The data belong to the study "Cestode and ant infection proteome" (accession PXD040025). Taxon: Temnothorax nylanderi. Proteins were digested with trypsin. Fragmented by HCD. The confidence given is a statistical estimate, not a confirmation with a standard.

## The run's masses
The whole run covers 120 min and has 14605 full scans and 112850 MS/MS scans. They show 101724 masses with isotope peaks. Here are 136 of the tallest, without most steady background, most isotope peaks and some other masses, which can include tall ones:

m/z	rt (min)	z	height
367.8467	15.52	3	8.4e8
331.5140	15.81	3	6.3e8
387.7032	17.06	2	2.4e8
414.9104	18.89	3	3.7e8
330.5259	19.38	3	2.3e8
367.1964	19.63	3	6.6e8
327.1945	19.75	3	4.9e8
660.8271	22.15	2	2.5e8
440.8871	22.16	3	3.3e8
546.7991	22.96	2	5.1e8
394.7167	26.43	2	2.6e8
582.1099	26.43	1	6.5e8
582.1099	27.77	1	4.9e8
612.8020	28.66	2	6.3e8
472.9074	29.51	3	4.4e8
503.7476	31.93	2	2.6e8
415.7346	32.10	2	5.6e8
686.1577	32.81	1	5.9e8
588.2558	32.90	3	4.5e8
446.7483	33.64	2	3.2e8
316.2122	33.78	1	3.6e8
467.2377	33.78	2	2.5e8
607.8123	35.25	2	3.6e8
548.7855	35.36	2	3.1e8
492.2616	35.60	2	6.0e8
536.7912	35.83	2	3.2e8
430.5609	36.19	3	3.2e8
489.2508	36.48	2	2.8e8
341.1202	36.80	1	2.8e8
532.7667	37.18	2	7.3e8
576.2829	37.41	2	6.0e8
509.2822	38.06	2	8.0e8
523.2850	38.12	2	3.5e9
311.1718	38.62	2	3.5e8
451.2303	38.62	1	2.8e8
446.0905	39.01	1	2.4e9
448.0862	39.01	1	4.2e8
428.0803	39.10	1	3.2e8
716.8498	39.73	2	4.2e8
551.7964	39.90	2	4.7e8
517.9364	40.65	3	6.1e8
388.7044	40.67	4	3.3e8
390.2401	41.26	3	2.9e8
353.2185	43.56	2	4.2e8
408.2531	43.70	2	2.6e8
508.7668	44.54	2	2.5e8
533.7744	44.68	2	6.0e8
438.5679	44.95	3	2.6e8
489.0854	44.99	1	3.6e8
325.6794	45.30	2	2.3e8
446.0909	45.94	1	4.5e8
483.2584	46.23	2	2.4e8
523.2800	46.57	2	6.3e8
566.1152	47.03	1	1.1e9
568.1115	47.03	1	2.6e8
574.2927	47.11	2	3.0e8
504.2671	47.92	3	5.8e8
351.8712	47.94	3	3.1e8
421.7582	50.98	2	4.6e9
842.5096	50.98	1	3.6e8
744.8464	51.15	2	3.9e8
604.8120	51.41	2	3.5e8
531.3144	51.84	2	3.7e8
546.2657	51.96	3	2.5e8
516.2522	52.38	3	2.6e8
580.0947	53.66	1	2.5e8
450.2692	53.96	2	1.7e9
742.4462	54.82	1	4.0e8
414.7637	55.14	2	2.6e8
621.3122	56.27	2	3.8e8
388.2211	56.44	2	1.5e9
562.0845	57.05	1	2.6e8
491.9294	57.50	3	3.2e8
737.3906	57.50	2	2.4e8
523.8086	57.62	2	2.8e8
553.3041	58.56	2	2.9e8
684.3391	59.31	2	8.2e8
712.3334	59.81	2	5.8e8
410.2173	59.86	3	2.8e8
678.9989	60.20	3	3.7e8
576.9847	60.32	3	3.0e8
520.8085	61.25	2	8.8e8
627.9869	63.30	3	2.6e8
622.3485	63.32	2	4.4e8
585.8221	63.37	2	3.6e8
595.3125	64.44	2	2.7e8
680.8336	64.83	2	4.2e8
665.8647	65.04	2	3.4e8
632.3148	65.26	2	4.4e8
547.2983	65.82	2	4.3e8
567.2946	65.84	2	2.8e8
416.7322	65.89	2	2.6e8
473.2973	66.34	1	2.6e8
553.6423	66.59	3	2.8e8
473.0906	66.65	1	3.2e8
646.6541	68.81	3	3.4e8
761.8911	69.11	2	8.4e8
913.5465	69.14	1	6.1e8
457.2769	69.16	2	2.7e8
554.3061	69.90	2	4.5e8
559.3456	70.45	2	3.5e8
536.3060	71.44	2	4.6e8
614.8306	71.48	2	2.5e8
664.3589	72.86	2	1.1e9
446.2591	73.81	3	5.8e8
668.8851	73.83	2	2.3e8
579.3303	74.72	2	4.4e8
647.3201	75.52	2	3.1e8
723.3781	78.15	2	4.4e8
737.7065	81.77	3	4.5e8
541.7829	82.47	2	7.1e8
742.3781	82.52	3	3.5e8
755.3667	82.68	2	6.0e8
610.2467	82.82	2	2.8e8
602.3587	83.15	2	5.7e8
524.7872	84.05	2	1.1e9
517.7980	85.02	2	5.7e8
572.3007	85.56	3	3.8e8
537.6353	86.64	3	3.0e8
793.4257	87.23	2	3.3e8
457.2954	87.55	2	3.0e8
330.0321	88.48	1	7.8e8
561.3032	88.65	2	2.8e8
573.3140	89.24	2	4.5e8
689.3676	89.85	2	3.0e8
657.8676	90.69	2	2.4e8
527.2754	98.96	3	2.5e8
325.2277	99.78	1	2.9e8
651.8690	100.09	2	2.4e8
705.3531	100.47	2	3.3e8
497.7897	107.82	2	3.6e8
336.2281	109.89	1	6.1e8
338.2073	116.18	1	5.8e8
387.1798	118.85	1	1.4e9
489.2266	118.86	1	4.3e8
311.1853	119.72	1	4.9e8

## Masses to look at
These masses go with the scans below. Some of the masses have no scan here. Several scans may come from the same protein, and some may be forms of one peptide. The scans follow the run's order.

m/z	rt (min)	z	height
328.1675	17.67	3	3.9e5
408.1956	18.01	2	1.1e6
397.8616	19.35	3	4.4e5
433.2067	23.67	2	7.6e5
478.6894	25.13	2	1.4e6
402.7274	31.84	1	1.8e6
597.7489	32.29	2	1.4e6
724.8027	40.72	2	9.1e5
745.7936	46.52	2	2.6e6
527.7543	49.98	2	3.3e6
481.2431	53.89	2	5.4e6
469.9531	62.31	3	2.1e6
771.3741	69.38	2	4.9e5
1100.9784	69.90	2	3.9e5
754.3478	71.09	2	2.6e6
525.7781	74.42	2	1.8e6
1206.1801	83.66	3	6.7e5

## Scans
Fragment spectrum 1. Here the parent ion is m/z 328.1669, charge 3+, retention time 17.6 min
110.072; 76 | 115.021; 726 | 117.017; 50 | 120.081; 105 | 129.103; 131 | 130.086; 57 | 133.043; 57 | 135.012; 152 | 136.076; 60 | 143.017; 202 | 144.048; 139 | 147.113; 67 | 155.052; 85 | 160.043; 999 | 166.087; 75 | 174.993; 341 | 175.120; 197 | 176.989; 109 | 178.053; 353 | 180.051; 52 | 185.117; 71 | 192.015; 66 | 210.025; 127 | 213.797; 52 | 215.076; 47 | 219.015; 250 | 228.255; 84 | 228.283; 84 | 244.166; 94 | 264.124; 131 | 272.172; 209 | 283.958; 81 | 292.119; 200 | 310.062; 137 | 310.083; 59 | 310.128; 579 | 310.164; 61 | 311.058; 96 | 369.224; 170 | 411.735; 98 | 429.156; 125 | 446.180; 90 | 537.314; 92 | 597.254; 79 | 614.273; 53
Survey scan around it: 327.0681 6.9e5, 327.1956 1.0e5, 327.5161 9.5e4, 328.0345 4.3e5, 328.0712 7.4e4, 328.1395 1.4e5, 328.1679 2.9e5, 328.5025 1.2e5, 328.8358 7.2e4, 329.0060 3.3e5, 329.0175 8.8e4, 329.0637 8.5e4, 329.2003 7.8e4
Best hit: C[Carbamidomethyl]ERPAPPR
Reliability: confident, 99%
What each peak is:
| m/z | ion |
|---|---|
| 133.043 | a1 |
| 175.120 | y1 |
| 185.117 | y3++ |
| 272.172 | y2 |
| 369.224 | y3 |
| 411.735 | y7++ |
| 429.156 | b3-NH3 |
| 446.180 | b3 |
| 537.314 | y5 |
| 597.254 | b5-NH3 |
| 614.273 | b5 |

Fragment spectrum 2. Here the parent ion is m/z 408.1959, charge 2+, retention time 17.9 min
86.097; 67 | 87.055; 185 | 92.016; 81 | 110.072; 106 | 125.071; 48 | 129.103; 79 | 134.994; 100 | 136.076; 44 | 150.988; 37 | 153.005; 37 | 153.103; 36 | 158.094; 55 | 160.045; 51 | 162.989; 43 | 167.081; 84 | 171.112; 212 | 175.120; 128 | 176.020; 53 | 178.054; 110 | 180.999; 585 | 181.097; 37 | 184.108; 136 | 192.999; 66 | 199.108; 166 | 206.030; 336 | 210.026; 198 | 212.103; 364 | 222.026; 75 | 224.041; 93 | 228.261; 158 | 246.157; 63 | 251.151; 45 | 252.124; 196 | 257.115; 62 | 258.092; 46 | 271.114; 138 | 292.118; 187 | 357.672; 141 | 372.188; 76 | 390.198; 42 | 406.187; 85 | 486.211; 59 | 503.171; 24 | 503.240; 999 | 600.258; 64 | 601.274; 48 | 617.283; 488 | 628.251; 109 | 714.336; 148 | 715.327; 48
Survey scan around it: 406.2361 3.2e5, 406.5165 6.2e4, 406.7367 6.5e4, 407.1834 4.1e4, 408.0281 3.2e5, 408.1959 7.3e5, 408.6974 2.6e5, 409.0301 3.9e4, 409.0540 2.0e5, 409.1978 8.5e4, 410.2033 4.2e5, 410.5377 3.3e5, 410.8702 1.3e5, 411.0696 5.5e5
Best hit: TPNPC[Carbamidomethyl]AR
Reliability: confident, 99%
What each peak is:
| m/z | ion |
|---|---|
| 87.055 | imm. N |
| 158.094 | y1-NH3 |
| 171.112 | a2 |
| 175.120 | y1 |
| 181.097 | b2-H2O |
| 184.108 | PN-CO internal |
| 199.108 | b2 |
| 212.103 | PN internal |
| 246.157 | y2 |
| 252.124 | y4++ |
| 258.092 | PC[Carbamidomethyl] internal |
| 357.672 | y6++ |
| 406.187 | y3 |
| 486.211 | y4-NH3 |
| 503.240 | y4 |
| 600.258 | y5-NH3 |
| 617.283 | y5 |
| 714.336 | y6 |

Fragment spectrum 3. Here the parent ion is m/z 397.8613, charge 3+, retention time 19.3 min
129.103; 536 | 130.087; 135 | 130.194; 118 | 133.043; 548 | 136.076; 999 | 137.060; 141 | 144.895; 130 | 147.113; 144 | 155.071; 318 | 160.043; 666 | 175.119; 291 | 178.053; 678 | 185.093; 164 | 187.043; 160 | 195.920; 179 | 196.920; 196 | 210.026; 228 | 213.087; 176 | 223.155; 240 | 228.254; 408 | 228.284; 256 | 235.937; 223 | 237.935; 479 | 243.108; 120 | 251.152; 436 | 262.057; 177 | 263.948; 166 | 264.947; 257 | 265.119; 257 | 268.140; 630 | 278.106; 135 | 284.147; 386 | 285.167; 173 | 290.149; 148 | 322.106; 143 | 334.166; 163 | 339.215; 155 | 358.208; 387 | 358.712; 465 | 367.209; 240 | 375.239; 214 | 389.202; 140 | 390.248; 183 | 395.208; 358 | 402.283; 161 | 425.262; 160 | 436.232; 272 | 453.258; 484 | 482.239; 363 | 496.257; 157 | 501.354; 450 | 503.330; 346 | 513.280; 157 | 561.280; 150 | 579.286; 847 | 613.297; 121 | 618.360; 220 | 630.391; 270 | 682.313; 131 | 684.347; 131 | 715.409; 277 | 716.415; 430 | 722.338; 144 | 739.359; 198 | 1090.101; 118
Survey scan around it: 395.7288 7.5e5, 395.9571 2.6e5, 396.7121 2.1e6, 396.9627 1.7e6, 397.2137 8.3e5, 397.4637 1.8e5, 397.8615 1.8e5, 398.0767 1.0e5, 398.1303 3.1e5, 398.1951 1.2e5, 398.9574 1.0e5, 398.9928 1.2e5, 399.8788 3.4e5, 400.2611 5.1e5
Best hit: QRPAC[Carbamidomethyl]PSGYR
Reliability: confident, 99%
What each peak is:
| m/z | ion |
|---|---|
| 133.043 | imm. C(cam) |
| 136.076 | imm. Y |
| 175.119 | y1 |
| 268.140 | b2-NH3 |
| 285.167 | b2 |
| 290.149 | y5++ |
| 395.208 | y3 |
| 425.262 | a4 |
| 436.232 | b4-NH3 |
| 453.258 | b4 |
| 482.239 | y4 |
| 561.280 | y5-H2O |
| 579.286 | y5 |
| 613.297 | b5 |

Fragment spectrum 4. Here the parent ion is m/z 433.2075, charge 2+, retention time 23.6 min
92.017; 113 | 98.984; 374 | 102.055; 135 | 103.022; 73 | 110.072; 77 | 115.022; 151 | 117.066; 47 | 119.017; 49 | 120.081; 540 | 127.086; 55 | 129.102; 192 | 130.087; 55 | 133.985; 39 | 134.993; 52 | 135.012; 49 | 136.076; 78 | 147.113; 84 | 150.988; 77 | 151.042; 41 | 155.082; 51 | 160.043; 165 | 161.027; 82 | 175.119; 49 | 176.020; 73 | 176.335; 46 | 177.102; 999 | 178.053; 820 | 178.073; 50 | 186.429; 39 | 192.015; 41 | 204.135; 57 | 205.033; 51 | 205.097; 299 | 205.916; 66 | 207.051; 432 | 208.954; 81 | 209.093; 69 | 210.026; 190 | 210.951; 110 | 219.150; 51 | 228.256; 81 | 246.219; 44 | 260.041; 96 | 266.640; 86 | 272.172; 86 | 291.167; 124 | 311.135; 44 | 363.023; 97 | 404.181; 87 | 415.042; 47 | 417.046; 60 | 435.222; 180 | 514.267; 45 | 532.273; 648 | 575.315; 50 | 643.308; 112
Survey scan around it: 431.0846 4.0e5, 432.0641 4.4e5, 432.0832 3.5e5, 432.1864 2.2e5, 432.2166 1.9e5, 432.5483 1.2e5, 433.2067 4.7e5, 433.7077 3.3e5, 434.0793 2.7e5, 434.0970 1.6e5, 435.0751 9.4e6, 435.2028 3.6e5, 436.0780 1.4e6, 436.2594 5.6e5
Best hit: GFEPGSSGK
Reliability: fairly confident, 90%
What each peak is:
| m/z | ion |
|---|---|
| 102.055 | imm. E |
| 120.081 | imm. F |
| 127.086 | PG-CO internal |
| 129.102 | y1-H2O |
| 130.087 | y1-NH3 |
| 147.113 | y1 |
| 155.082 | PG internal |
| 177.102 | a2 |
| 204.135 | y2 |
| 205.097 | b2 |
| 266.640 | y6++ |
| 291.167 | y3 |
| 435.222 | y5 |
| 514.267 | y6-H2O |
| 532.273 | y6 |
| 643.308 | y7-H2O |

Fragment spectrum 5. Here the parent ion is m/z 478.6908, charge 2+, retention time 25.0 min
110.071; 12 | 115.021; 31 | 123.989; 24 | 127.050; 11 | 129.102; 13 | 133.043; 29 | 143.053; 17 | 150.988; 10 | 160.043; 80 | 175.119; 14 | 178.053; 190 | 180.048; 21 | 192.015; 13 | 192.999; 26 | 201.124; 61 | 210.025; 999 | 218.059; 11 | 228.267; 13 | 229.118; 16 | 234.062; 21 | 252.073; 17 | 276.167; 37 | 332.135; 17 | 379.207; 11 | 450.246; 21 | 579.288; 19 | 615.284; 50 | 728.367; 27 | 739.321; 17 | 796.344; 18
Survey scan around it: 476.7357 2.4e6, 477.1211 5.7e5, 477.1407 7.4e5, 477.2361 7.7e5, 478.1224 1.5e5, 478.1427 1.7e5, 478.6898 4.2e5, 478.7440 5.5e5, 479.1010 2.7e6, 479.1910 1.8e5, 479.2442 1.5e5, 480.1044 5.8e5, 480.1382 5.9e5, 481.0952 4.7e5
Best hit: C[Carbamidomethyl]GC[Carbamidomethyl]EAGFR
Reliability: fairly confident, 90%
What each peak is:
| m/z | ion |
|---|---|
| 133.043 | a1 |
| 175.119 | y1 |
| 218.059 | b2 |
| 379.207 | y3 |
| 450.246 | y4 |
| 579.288 | y5 |
| 739.321 | y6 |
| 796.344 | y7 |

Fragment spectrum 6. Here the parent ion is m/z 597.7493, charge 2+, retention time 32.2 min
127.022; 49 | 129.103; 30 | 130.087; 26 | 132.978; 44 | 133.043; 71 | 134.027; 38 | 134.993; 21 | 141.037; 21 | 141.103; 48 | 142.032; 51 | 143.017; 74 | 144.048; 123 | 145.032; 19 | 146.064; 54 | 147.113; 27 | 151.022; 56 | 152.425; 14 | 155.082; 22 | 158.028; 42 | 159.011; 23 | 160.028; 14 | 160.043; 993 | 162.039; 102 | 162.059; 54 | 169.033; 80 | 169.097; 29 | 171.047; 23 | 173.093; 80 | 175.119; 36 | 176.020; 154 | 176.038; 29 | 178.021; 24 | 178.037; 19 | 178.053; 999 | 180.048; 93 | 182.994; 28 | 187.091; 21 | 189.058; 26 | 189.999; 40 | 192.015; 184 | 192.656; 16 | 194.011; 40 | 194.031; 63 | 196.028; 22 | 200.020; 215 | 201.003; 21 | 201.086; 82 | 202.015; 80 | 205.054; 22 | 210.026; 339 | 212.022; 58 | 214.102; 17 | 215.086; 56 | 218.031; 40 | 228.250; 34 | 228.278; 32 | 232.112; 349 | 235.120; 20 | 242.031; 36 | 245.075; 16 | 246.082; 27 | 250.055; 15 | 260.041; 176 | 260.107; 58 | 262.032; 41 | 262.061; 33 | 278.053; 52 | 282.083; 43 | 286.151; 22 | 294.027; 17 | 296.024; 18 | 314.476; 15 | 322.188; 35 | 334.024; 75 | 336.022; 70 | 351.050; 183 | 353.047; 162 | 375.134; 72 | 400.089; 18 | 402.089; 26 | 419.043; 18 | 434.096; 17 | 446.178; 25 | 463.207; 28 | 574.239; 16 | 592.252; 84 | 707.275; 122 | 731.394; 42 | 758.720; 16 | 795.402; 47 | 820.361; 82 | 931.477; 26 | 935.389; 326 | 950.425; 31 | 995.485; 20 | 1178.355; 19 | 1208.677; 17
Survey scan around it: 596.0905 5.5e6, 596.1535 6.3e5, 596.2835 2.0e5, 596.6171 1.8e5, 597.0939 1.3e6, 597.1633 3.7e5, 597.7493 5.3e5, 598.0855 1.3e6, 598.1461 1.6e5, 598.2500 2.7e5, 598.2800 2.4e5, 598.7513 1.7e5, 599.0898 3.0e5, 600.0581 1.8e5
Best hit: C[Carbamidomethyl]VDIDEC[Carbamidomethyl]QR
Reliability: confident, 99%
What each peak is:
| m/z | ion |
|---|---|
| 133.043 | a1 |
| 175.119 | y1 |
| 232.112 | a2 |
| 260.107 | b2 |
| 286.151 | y2-NH3 |
| 375.134 | b3 |
| 446.178 | y3-NH3 |
| 463.207 | y3 |
| 574.239 | y4-H2O |
| 592.252 | y4 |
| 707.275 | y5 |
| 820.361 | y6 |
| 935.389 | y7 |

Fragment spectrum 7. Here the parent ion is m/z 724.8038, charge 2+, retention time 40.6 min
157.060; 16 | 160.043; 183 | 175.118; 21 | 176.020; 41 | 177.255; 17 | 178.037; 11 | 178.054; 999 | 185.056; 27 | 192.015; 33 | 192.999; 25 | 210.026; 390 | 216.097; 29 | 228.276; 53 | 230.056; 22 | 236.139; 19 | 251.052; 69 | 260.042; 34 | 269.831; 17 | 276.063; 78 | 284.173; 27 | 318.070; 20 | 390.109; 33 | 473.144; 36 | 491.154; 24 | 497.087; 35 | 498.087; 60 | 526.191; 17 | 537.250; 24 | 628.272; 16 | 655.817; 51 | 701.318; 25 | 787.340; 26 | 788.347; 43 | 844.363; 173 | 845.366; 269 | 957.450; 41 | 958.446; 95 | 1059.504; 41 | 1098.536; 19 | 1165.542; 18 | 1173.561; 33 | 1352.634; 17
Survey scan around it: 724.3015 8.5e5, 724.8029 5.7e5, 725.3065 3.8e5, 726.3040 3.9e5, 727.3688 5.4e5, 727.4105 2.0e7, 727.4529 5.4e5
Best hit: C[Carbamidomethyl]DNTIGSYTC[Carbamidomethyl]TR as its M+1 isotope
Reliability: fairly confident, 90%
What each peak is:
| m/z | ion |
|---|---|
| 175.118 | y1 |
| 276.063 | b2 |
| 390.109 | b3 |
| 473.144 | b4-H2O |
| 491.154 | b4 |
| 537.250 | y4 |
| 787.340 | y6 |
| 788.347 | y6 isotope |
| 844.363 | y7 |
| 845.366 | y7 isotope |
| 957.450 | y8 |
| 958.446 | y8 isotope |

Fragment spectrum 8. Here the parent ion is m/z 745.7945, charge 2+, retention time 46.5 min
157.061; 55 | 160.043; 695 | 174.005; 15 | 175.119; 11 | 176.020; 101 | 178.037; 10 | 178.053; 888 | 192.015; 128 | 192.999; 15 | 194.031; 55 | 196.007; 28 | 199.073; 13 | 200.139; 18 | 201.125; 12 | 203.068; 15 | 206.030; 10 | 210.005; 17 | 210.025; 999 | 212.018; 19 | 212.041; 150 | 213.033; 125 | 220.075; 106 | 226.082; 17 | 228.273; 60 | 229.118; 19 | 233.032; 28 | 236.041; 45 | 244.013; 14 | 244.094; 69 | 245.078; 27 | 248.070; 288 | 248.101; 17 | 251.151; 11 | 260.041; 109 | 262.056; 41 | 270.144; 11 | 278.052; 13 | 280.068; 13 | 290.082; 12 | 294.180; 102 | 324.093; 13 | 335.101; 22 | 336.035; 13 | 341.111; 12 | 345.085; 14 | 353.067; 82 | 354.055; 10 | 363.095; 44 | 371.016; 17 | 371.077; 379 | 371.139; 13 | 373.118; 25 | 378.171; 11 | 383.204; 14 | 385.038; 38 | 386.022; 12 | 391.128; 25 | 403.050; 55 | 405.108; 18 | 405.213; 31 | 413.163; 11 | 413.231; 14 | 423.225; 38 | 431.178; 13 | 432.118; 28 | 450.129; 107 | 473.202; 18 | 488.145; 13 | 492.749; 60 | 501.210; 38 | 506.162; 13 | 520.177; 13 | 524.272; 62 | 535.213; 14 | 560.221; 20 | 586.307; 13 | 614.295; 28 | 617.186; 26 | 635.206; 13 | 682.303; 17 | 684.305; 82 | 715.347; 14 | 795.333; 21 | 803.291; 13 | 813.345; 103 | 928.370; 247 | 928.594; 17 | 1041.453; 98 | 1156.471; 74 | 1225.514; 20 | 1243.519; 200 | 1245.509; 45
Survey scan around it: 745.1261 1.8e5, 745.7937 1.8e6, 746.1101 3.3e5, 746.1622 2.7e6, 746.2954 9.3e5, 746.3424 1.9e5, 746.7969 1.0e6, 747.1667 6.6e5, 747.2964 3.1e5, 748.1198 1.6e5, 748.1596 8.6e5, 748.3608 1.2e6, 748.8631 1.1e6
Best hit: SC[Carbamidomethyl]SDIDEC[Carbamidomethyl]TEFK
Reliability: confident, 99%
What each peak is:
| m/z | ion |
|---|---|
| 220.075 | a2 |
| 248.070 | b2 |
| 294.180 | y2 |
| 335.101 | b3 |
| 345.085 | C[Carbamidomethyl]SD-H2O internal |
| 363.095 | C[Carbamidomethyl]SD internal |
| 373.118 | EC[Carbamidomethyl]T-H2O internal |
| 391.128 | EC[Carbamidomethyl]T internal |
| 405.108 | DEC[Carbamidomethyl] internal |
| 405.213 | y3-H2O |
| 423.225 | y3 |
| 431.178 | SDID internal |
| 432.118 | b4-H2O |
| 450.129 | b4 |
| 524.272 | y4 |
| 684.305 | y5 |
| 795.333 | y6-H2O |
| 813.345 | y6 |
| 928.370 | y7 |
| 1041.453 | y8 |
| 1156.471 | y9 |
| 1225.514 | y10-H2O |
| 1243.519 | y10 |

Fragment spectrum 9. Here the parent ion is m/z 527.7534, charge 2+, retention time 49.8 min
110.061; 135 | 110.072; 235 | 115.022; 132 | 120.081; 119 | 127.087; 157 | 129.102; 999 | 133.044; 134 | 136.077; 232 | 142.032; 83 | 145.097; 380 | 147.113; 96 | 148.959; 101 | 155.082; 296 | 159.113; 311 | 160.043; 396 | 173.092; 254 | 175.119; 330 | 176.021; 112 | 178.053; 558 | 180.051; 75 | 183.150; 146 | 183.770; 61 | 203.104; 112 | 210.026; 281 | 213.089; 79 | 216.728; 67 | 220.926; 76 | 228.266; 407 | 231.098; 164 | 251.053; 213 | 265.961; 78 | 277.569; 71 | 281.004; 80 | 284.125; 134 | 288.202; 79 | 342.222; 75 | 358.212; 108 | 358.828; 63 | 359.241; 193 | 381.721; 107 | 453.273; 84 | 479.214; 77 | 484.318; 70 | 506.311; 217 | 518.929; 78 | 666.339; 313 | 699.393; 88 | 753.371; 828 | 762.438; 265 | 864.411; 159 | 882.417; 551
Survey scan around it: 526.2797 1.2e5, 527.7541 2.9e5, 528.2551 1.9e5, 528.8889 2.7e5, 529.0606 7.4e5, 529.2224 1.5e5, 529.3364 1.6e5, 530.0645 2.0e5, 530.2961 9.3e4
Best hit: ATESC[Carbamidomethyl]FALR
Reliability: confident, 99%
What each peak is:
| m/z | ion |
|---|---|
| 120.081 | imm. F |
| 133.044 | imm. C(cam) |
| 145.097 | a2 |
| 155.082 | b2-H2O |
| 173.092 | b2 |
| 175.119 | y1 |
| 284.125 | b3-H2O |
| 288.202 | y2 |
| 359.241 | y3 |
| 506.311 | y4 |
| 666.339 | y5 |
| 753.371 | y6 |
| 864.411 | y7-H2O |
| 882.417 | y7 |

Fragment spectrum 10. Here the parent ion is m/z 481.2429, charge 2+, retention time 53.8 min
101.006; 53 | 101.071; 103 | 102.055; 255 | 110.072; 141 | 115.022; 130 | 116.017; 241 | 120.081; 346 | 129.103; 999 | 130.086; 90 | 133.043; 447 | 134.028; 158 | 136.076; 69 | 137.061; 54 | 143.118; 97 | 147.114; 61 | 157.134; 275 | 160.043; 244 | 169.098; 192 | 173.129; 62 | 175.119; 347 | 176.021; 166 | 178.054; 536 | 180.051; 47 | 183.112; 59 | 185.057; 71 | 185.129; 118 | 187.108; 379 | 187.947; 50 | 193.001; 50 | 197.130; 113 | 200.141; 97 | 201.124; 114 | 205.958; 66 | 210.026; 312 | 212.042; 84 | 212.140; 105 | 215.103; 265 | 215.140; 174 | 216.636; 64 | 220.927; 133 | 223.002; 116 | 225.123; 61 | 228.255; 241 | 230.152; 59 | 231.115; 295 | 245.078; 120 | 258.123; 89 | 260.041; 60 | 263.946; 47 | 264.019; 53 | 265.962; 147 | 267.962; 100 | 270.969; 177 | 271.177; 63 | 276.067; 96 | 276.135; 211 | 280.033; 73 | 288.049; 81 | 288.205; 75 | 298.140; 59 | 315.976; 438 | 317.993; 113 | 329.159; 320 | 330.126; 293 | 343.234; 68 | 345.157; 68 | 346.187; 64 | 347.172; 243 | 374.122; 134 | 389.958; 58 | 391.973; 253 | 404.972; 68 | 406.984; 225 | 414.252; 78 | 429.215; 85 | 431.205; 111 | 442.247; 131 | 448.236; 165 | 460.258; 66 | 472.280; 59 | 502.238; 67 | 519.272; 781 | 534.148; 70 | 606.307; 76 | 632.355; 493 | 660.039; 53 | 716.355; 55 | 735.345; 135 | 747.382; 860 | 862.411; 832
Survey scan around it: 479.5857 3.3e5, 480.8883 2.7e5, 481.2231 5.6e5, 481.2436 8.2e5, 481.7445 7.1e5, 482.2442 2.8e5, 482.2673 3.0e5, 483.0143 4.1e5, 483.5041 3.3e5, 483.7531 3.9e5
Best hit: VDDLAC[Carbamidomethyl]LR
Reliability: confident, 99%
What each peak is:
| m/z | ion |
|---|---|
| 133.043 | imm. C(cam) |
| 175.119 | y1 |
| 187.108 | a2 |
| 215.103 | b2 |
| 271.177 | y2-NH3 |
| 288.205 | y2 |
| 330.126 | b3 |
| 345.157 | LAC[Carbamidomethyl] internal |
| 431.205 | y3-NH3 |
| 448.236 | y3 |
| 519.272 | y4 |
| 632.355 | y5 |
| 747.382 | y6 |
| 862.411 | y7 |

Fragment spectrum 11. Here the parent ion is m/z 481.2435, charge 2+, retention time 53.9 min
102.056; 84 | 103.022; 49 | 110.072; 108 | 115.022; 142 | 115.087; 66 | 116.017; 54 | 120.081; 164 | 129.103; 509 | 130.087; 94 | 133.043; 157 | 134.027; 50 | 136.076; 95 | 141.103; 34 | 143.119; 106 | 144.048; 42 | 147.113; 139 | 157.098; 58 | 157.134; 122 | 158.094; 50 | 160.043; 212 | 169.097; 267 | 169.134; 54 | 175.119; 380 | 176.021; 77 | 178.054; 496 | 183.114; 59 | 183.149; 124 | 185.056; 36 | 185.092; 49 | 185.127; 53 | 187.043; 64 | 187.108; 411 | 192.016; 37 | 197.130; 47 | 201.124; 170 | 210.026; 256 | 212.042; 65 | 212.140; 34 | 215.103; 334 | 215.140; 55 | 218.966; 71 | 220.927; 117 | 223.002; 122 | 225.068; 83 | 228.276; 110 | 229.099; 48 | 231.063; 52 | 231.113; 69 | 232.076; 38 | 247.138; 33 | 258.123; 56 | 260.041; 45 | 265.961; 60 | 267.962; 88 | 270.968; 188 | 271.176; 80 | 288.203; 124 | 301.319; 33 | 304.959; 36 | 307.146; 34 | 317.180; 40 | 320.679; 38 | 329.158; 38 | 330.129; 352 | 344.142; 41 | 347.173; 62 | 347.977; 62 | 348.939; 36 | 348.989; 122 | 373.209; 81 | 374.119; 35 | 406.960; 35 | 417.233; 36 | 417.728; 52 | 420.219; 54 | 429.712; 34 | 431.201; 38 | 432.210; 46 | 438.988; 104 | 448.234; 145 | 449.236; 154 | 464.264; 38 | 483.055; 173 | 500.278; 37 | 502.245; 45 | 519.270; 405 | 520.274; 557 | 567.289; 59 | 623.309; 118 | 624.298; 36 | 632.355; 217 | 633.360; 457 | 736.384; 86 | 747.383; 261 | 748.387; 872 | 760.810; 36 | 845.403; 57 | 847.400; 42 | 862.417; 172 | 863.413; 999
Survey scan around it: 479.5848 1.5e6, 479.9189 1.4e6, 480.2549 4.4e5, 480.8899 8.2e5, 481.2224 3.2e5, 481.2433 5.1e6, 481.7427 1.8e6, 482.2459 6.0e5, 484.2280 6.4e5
Same precursor as scan 10 and at about the same time. Shared peaks include scan 10's b3, y1, y2, y3, y4, y5, y6 and y7.
Best hit: VDDLAC[Carbamidomethyl]LR
Reliability: confident, 99%
What each peak is:
| m/z | ion |
|---|---|
| 133.043 | imm. C(cam) |
| 158.094 | y1-NH3 |
| 175.119 | y1 |
| 187.108 | a2 |
| 215.103 | b2 |
| 271.176 | y2-NH3 |
| 288.203 | y2 |
| 330.129 | b3 |
| 448.234 | y3 |
| 502.245 | y4-NH3 |
| 519.270 | y4 |
| 632.355 | y5 |
| 747.383 | y6 |
| 862.417 | y7 |

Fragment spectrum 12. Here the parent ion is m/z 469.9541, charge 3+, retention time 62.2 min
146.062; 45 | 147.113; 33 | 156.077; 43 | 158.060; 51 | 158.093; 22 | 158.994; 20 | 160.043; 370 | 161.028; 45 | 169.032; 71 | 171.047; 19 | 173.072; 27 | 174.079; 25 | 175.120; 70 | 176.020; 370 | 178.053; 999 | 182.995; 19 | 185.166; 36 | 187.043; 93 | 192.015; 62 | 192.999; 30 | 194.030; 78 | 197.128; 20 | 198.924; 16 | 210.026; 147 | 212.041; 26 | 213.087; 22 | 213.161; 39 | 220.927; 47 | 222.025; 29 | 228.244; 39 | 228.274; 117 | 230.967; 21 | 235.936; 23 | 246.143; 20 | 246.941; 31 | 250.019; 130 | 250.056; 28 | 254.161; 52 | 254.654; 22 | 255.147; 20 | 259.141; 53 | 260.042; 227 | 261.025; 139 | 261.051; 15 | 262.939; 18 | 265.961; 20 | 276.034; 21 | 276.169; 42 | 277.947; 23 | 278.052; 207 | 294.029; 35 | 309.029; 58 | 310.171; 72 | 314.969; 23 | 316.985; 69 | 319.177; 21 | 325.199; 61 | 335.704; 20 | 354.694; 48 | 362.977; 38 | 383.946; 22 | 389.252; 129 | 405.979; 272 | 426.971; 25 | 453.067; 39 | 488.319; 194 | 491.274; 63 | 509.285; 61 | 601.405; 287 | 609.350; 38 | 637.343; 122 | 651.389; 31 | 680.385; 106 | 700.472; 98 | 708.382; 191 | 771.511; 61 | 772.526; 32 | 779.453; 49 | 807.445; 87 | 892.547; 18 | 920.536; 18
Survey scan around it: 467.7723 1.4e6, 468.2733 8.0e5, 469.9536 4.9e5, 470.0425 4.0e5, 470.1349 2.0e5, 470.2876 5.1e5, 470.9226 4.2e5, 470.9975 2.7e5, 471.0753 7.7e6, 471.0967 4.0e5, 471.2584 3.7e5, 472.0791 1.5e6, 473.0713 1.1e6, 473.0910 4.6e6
Best hit: RPAPSQAVLVLTR
Reliability: confident, 99%
What each peak is:
| m/z | ion |
|---|---|
| 158.093 | y1-NH3 |
| 175.120 | y1 |
| 246.143 | b5-H2O++ |
| 254.161 | b2 |
| 255.147 | b5++ |
| 259.141 | y2-NH3 |
| 276.169 | y2 |
| 310.171 | b6-H2O++ |
| 319.177 | b6++ |
| 325.199 | b3 |
| 354.694 | b7++ |
| 389.252 | y3 |
| 488.319 | y4 |
| 491.274 | b5-H2O |
| 509.285 | b5 |
| 601.405 | y5 |
| 609.350 | a6 |
| 637.343 | b6 |
| 680.385 | a7 |
| 700.472 | y6 |
| 708.382 | b7 |
| 771.511 | y7 |
| 779.453 | a8 |
| 807.445 | b8 |
| 920.536 | b9 |

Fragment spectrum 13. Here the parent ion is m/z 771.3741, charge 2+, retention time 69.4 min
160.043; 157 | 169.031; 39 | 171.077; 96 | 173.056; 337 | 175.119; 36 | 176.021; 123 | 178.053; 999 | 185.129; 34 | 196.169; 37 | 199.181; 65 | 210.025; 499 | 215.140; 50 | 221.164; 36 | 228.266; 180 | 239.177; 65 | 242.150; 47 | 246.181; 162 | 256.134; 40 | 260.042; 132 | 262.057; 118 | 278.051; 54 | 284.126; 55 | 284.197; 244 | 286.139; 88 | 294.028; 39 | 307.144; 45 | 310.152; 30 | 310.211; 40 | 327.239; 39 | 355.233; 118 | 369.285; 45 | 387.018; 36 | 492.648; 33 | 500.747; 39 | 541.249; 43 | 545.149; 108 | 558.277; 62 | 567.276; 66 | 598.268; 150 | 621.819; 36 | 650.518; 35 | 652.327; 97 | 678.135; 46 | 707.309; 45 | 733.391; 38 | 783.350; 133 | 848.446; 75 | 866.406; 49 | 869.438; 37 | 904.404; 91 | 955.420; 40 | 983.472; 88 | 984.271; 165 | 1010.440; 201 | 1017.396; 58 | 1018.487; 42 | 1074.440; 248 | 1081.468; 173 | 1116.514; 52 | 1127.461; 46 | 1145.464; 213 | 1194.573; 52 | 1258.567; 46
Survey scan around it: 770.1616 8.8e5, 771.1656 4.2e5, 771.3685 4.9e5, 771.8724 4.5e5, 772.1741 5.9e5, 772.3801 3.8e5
Best hit: LGILAGSM[Oxidation]GQGC[Carbamidomethyl]SFK
Reliability: confident, 99%
What each peak is:
| m/z | ion |
|---|---|
| 284.197 | b3 |
| 541.249 | y4 |
| 598.268 | y5 |
| 783.350 | y7 |
| 1010.440 | y10-CH4SO |
| 1017.396 | y9 |
| 1074.440 | y10 |
| 1127.461 | y11-H2O |
| 1145.464 | y11 |
| 1258.567 | y12 |

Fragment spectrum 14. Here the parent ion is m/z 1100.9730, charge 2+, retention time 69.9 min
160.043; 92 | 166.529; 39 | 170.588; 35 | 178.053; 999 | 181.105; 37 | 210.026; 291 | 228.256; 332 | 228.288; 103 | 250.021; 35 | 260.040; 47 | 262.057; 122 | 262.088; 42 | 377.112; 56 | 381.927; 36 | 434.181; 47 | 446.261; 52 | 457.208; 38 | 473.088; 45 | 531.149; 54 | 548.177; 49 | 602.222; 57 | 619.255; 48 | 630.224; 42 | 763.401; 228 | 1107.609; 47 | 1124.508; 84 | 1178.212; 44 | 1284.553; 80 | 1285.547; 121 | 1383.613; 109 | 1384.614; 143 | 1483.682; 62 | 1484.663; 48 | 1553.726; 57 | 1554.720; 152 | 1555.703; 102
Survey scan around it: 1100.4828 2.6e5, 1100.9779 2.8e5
Best hit: C[Carbamidomethyl]TDNGVAVVC[Carbamidomethyl]SC[Carbamidomethyl]NPGYDLAK as its M+1 isotope
Reliability: tentative, 45%
Could also be: C[Carbamidomethyl]TDN[Deamidated]GVAVVC[Carbamidomethyl]SC[Carbamidomethyl]NPGYDLAK (tentative, 40%)
What each peak is, assuming the first:
| m/z | ion |
|---|---|
| 262.088 | b2 |
| 377.112 | b3 |
| 446.261 | y4 |
| 531.149 | b5-NH3 |
| 548.177 | b5 |
| 630.224 | b6-NH3 |
| 763.401 | y7 |
| 1124.508 | y10 |
| 1284.553 | y11 |
| 1285.547 | y11 isotope |
| 1383.613 | y12 |
| 1384.614 | y12 isotope |
| 1553.726 | y14 |
| 1554.720 | y14 isotope |

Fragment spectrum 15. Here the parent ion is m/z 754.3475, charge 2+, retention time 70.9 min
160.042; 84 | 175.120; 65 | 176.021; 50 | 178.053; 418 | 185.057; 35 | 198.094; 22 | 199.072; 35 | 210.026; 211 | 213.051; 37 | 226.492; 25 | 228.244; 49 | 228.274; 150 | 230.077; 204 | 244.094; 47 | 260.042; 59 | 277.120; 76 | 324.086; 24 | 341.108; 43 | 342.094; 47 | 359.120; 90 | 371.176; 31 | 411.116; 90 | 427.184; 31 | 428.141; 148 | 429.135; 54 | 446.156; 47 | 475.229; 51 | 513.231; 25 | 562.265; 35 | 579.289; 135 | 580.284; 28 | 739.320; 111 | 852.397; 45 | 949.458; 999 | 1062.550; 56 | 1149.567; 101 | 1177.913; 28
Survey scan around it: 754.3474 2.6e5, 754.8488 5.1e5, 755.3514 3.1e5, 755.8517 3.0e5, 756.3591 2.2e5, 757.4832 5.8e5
Best hit: DNESLPLC[Carbamidomethyl]PSGYR
Reliability: confident, 99%
What each peak is:
| m/z | ion |
|---|---|
| 175.120 | y1 |
| 213.051 | b2-NH3 |
| 230.077 | b2 |
| 244.094 | NE internal |
| 341.108 | b3-H2O |
| 342.094 | b3-NH3 |
| 359.120 | b3 |
| 371.176 | PLC[Carbamidomethyl] internal |
| 428.141 | b4-H2O |
| 446.156 | b4 |
| 475.229 | y8++ |
| 562.265 | y5-NH3 |
| 579.289 | y5 |
| 739.320 | y6 |
| 852.397 | y7 |
| 949.458 | y8 |
| 1062.550 | y9 |
| 1149.567 | y10 |

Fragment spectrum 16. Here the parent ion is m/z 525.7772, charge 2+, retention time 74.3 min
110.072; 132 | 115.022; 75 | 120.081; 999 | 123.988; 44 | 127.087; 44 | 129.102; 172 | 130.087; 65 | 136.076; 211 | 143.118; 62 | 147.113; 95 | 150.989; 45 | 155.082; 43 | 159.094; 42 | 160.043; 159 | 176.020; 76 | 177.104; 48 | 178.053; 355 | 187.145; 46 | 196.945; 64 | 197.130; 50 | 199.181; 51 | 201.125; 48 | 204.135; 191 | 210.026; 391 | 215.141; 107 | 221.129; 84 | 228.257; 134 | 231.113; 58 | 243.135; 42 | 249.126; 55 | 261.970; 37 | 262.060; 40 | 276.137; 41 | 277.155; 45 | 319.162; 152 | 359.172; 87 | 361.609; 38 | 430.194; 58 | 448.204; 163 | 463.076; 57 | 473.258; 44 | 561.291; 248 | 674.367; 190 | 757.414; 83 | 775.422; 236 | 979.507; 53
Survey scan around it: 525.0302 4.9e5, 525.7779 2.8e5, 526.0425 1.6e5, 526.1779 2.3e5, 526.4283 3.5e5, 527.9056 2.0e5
Best hit: AGFTLLEDGK
Reliability: confident, 99%
What each peak is:
| m/z | ion |
|---|---|
| 120.081 | imm. F |
| 129.102 | y1-H2O |
| 130.087 | y1-NH3 |
| 147.113 | y1 |
| 187.145 | TL-CO internal |
| 197.130 | TL-H2O internal |
| 204.135 | y2 |
| 215.141 | TL internal |
| 243.135 | LE internal |
| 276.137 | b3 |
| 319.162 | y3 |
| 359.172 | b4-H2O |
| 430.194 | y4-H2O |
| 448.204 | y4 |
| 561.291 | y5 |
| 674.367 | y6 |
| 757.414 | y7-H2O |
| 775.422 | y7 |
| 979.507 | y9 |

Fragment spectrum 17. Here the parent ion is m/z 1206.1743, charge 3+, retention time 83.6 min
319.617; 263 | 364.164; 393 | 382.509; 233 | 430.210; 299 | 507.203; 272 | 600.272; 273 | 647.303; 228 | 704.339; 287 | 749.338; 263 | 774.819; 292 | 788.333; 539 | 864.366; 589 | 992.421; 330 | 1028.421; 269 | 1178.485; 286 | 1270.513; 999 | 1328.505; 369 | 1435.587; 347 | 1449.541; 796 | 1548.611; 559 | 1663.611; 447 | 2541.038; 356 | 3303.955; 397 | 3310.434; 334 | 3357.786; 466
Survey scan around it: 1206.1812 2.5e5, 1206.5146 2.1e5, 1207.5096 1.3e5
Best hit: VIC[Carbamidomethyl]GPGYTLDPASGQYC[Carbamidomethyl]IDVDEC[Carbamidomethyl]QEGTHEC[Carbamidomethyl]GK as its M+1 isotope
Reliability: doubtful, 15%
Could also be: VIC[Carbamidomethyl]GPGYTLDPASGQ[Deamidated]YC[Carbamidomethyl]IDVDEC[Carbamidomethyl]QEGTHEC[Carbamidomethyl]GK (doubtful, 15%)
What each peak is, assuming the first:
| m/z | ion |
|---|---|
| 364.164 | y3 |
| 430.210 | b4 |
| 647.303 | PGYTLD internal |
| 774.819 | y13++ |
| 788.333 | y7 |
| 1028.421 | y9-NH3 |
| 1270.513 | y22++ |
| 1449.541 | y12 |
| 1548.611 | y13 |
| 1663.611 | y14 |

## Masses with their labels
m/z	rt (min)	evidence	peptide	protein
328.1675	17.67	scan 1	C[Carbamidomethyl]ERPAPPR	Fibrillin-3 (A0A4S2KB25)
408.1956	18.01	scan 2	TPNPC[Carbamidomethyl]AR	Fibrillin-3 (A0A4S2KB25)
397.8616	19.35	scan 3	QRPAC[Carbamidomethyl]PSGYR	Fibrillin-3 (A0A4S2KB25)
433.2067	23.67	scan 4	GFEPGSSGK	Fibrillin-3 (A0A4S2KB25)
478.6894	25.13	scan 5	C[Carbamidomethyl]GC[Carbamidomethyl]EAGFR	Fibrillin-3 (A0A4S2KB25)
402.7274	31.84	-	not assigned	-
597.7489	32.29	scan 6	C[Carbamidomethyl]VDIDEC[Carbamidomethyl]QR	Fibrillin-3 (A0A4S2KB25)
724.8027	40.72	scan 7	C[Carbamidomethyl]DNTIGSYTC[Carbamidomethyl]TR as its M+1 isotope	Fibrillin-3 (A0A4S2KB25)
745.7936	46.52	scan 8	SC[Carbamidomethyl]SDIDEC[Carbamidomethyl]TEFK	Fibrillin-3 (A0A4S2KB25)
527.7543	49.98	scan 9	ATESC[Carbamidomethyl]FALR	Fibrillin-3 (A0A4S2KB25)
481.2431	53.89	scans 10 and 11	VDDLAC[Carbamidomethyl]LR	Fibrillin-3 (A0A4S2KB25)
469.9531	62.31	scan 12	RPAPSQAVLVLTR	Fibrillin-3 (A0A4S2KB25)
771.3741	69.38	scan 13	LGILAGSM[Oxidation]GQGC[Carbamidomethyl]SFK	Fibrillin-3 (A0A4S2KB25)
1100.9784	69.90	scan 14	C[Carbamidomethyl]TDNGVAVVC[Carbamidomethyl]SC[Carbamidomethyl]NPGYDLAK as its M+1 isotope (uncertain)	Fibrillin-3 (A0A4S2KB25)
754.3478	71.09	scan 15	DNESLPLC[Carbamidomethyl]PSGYR	Fibrillin-3 (A0A4S2KB25)
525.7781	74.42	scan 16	AGFTLLEDGK	Fibrillin-3 (A0A4S2KB25)
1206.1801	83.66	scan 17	VIC[Carbamidomethyl]GPGYTLDPASGQYC[Carbamidomethyl]IDVDEC[Carbamidomethyl]QEGTHEC[Carbamidomethyl]GK as its M+1 isotope (only a guess)	Fibrillin-3 (A0A4S2KB25), if the peptide is right

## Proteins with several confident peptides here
- Scans 1, 2, 3, 4, 5, 6, 7, 8, 9, 10, 11, 12, 13, 14, 15 and 16: 15 peptides of Fibrillin-3 (DBV15_04486, A0A4S2KB25, Temnothorax longispinosus). These scans cover residues 133-147, 309-318, 339-358, 379-391, 1012-1019, 1022-1031, 1164-1175, 1266-1290, 1435-1442, 1449-1460, 1596-1603 and 1660-1681 of its 1720 residues. Scan 17 may belong here too.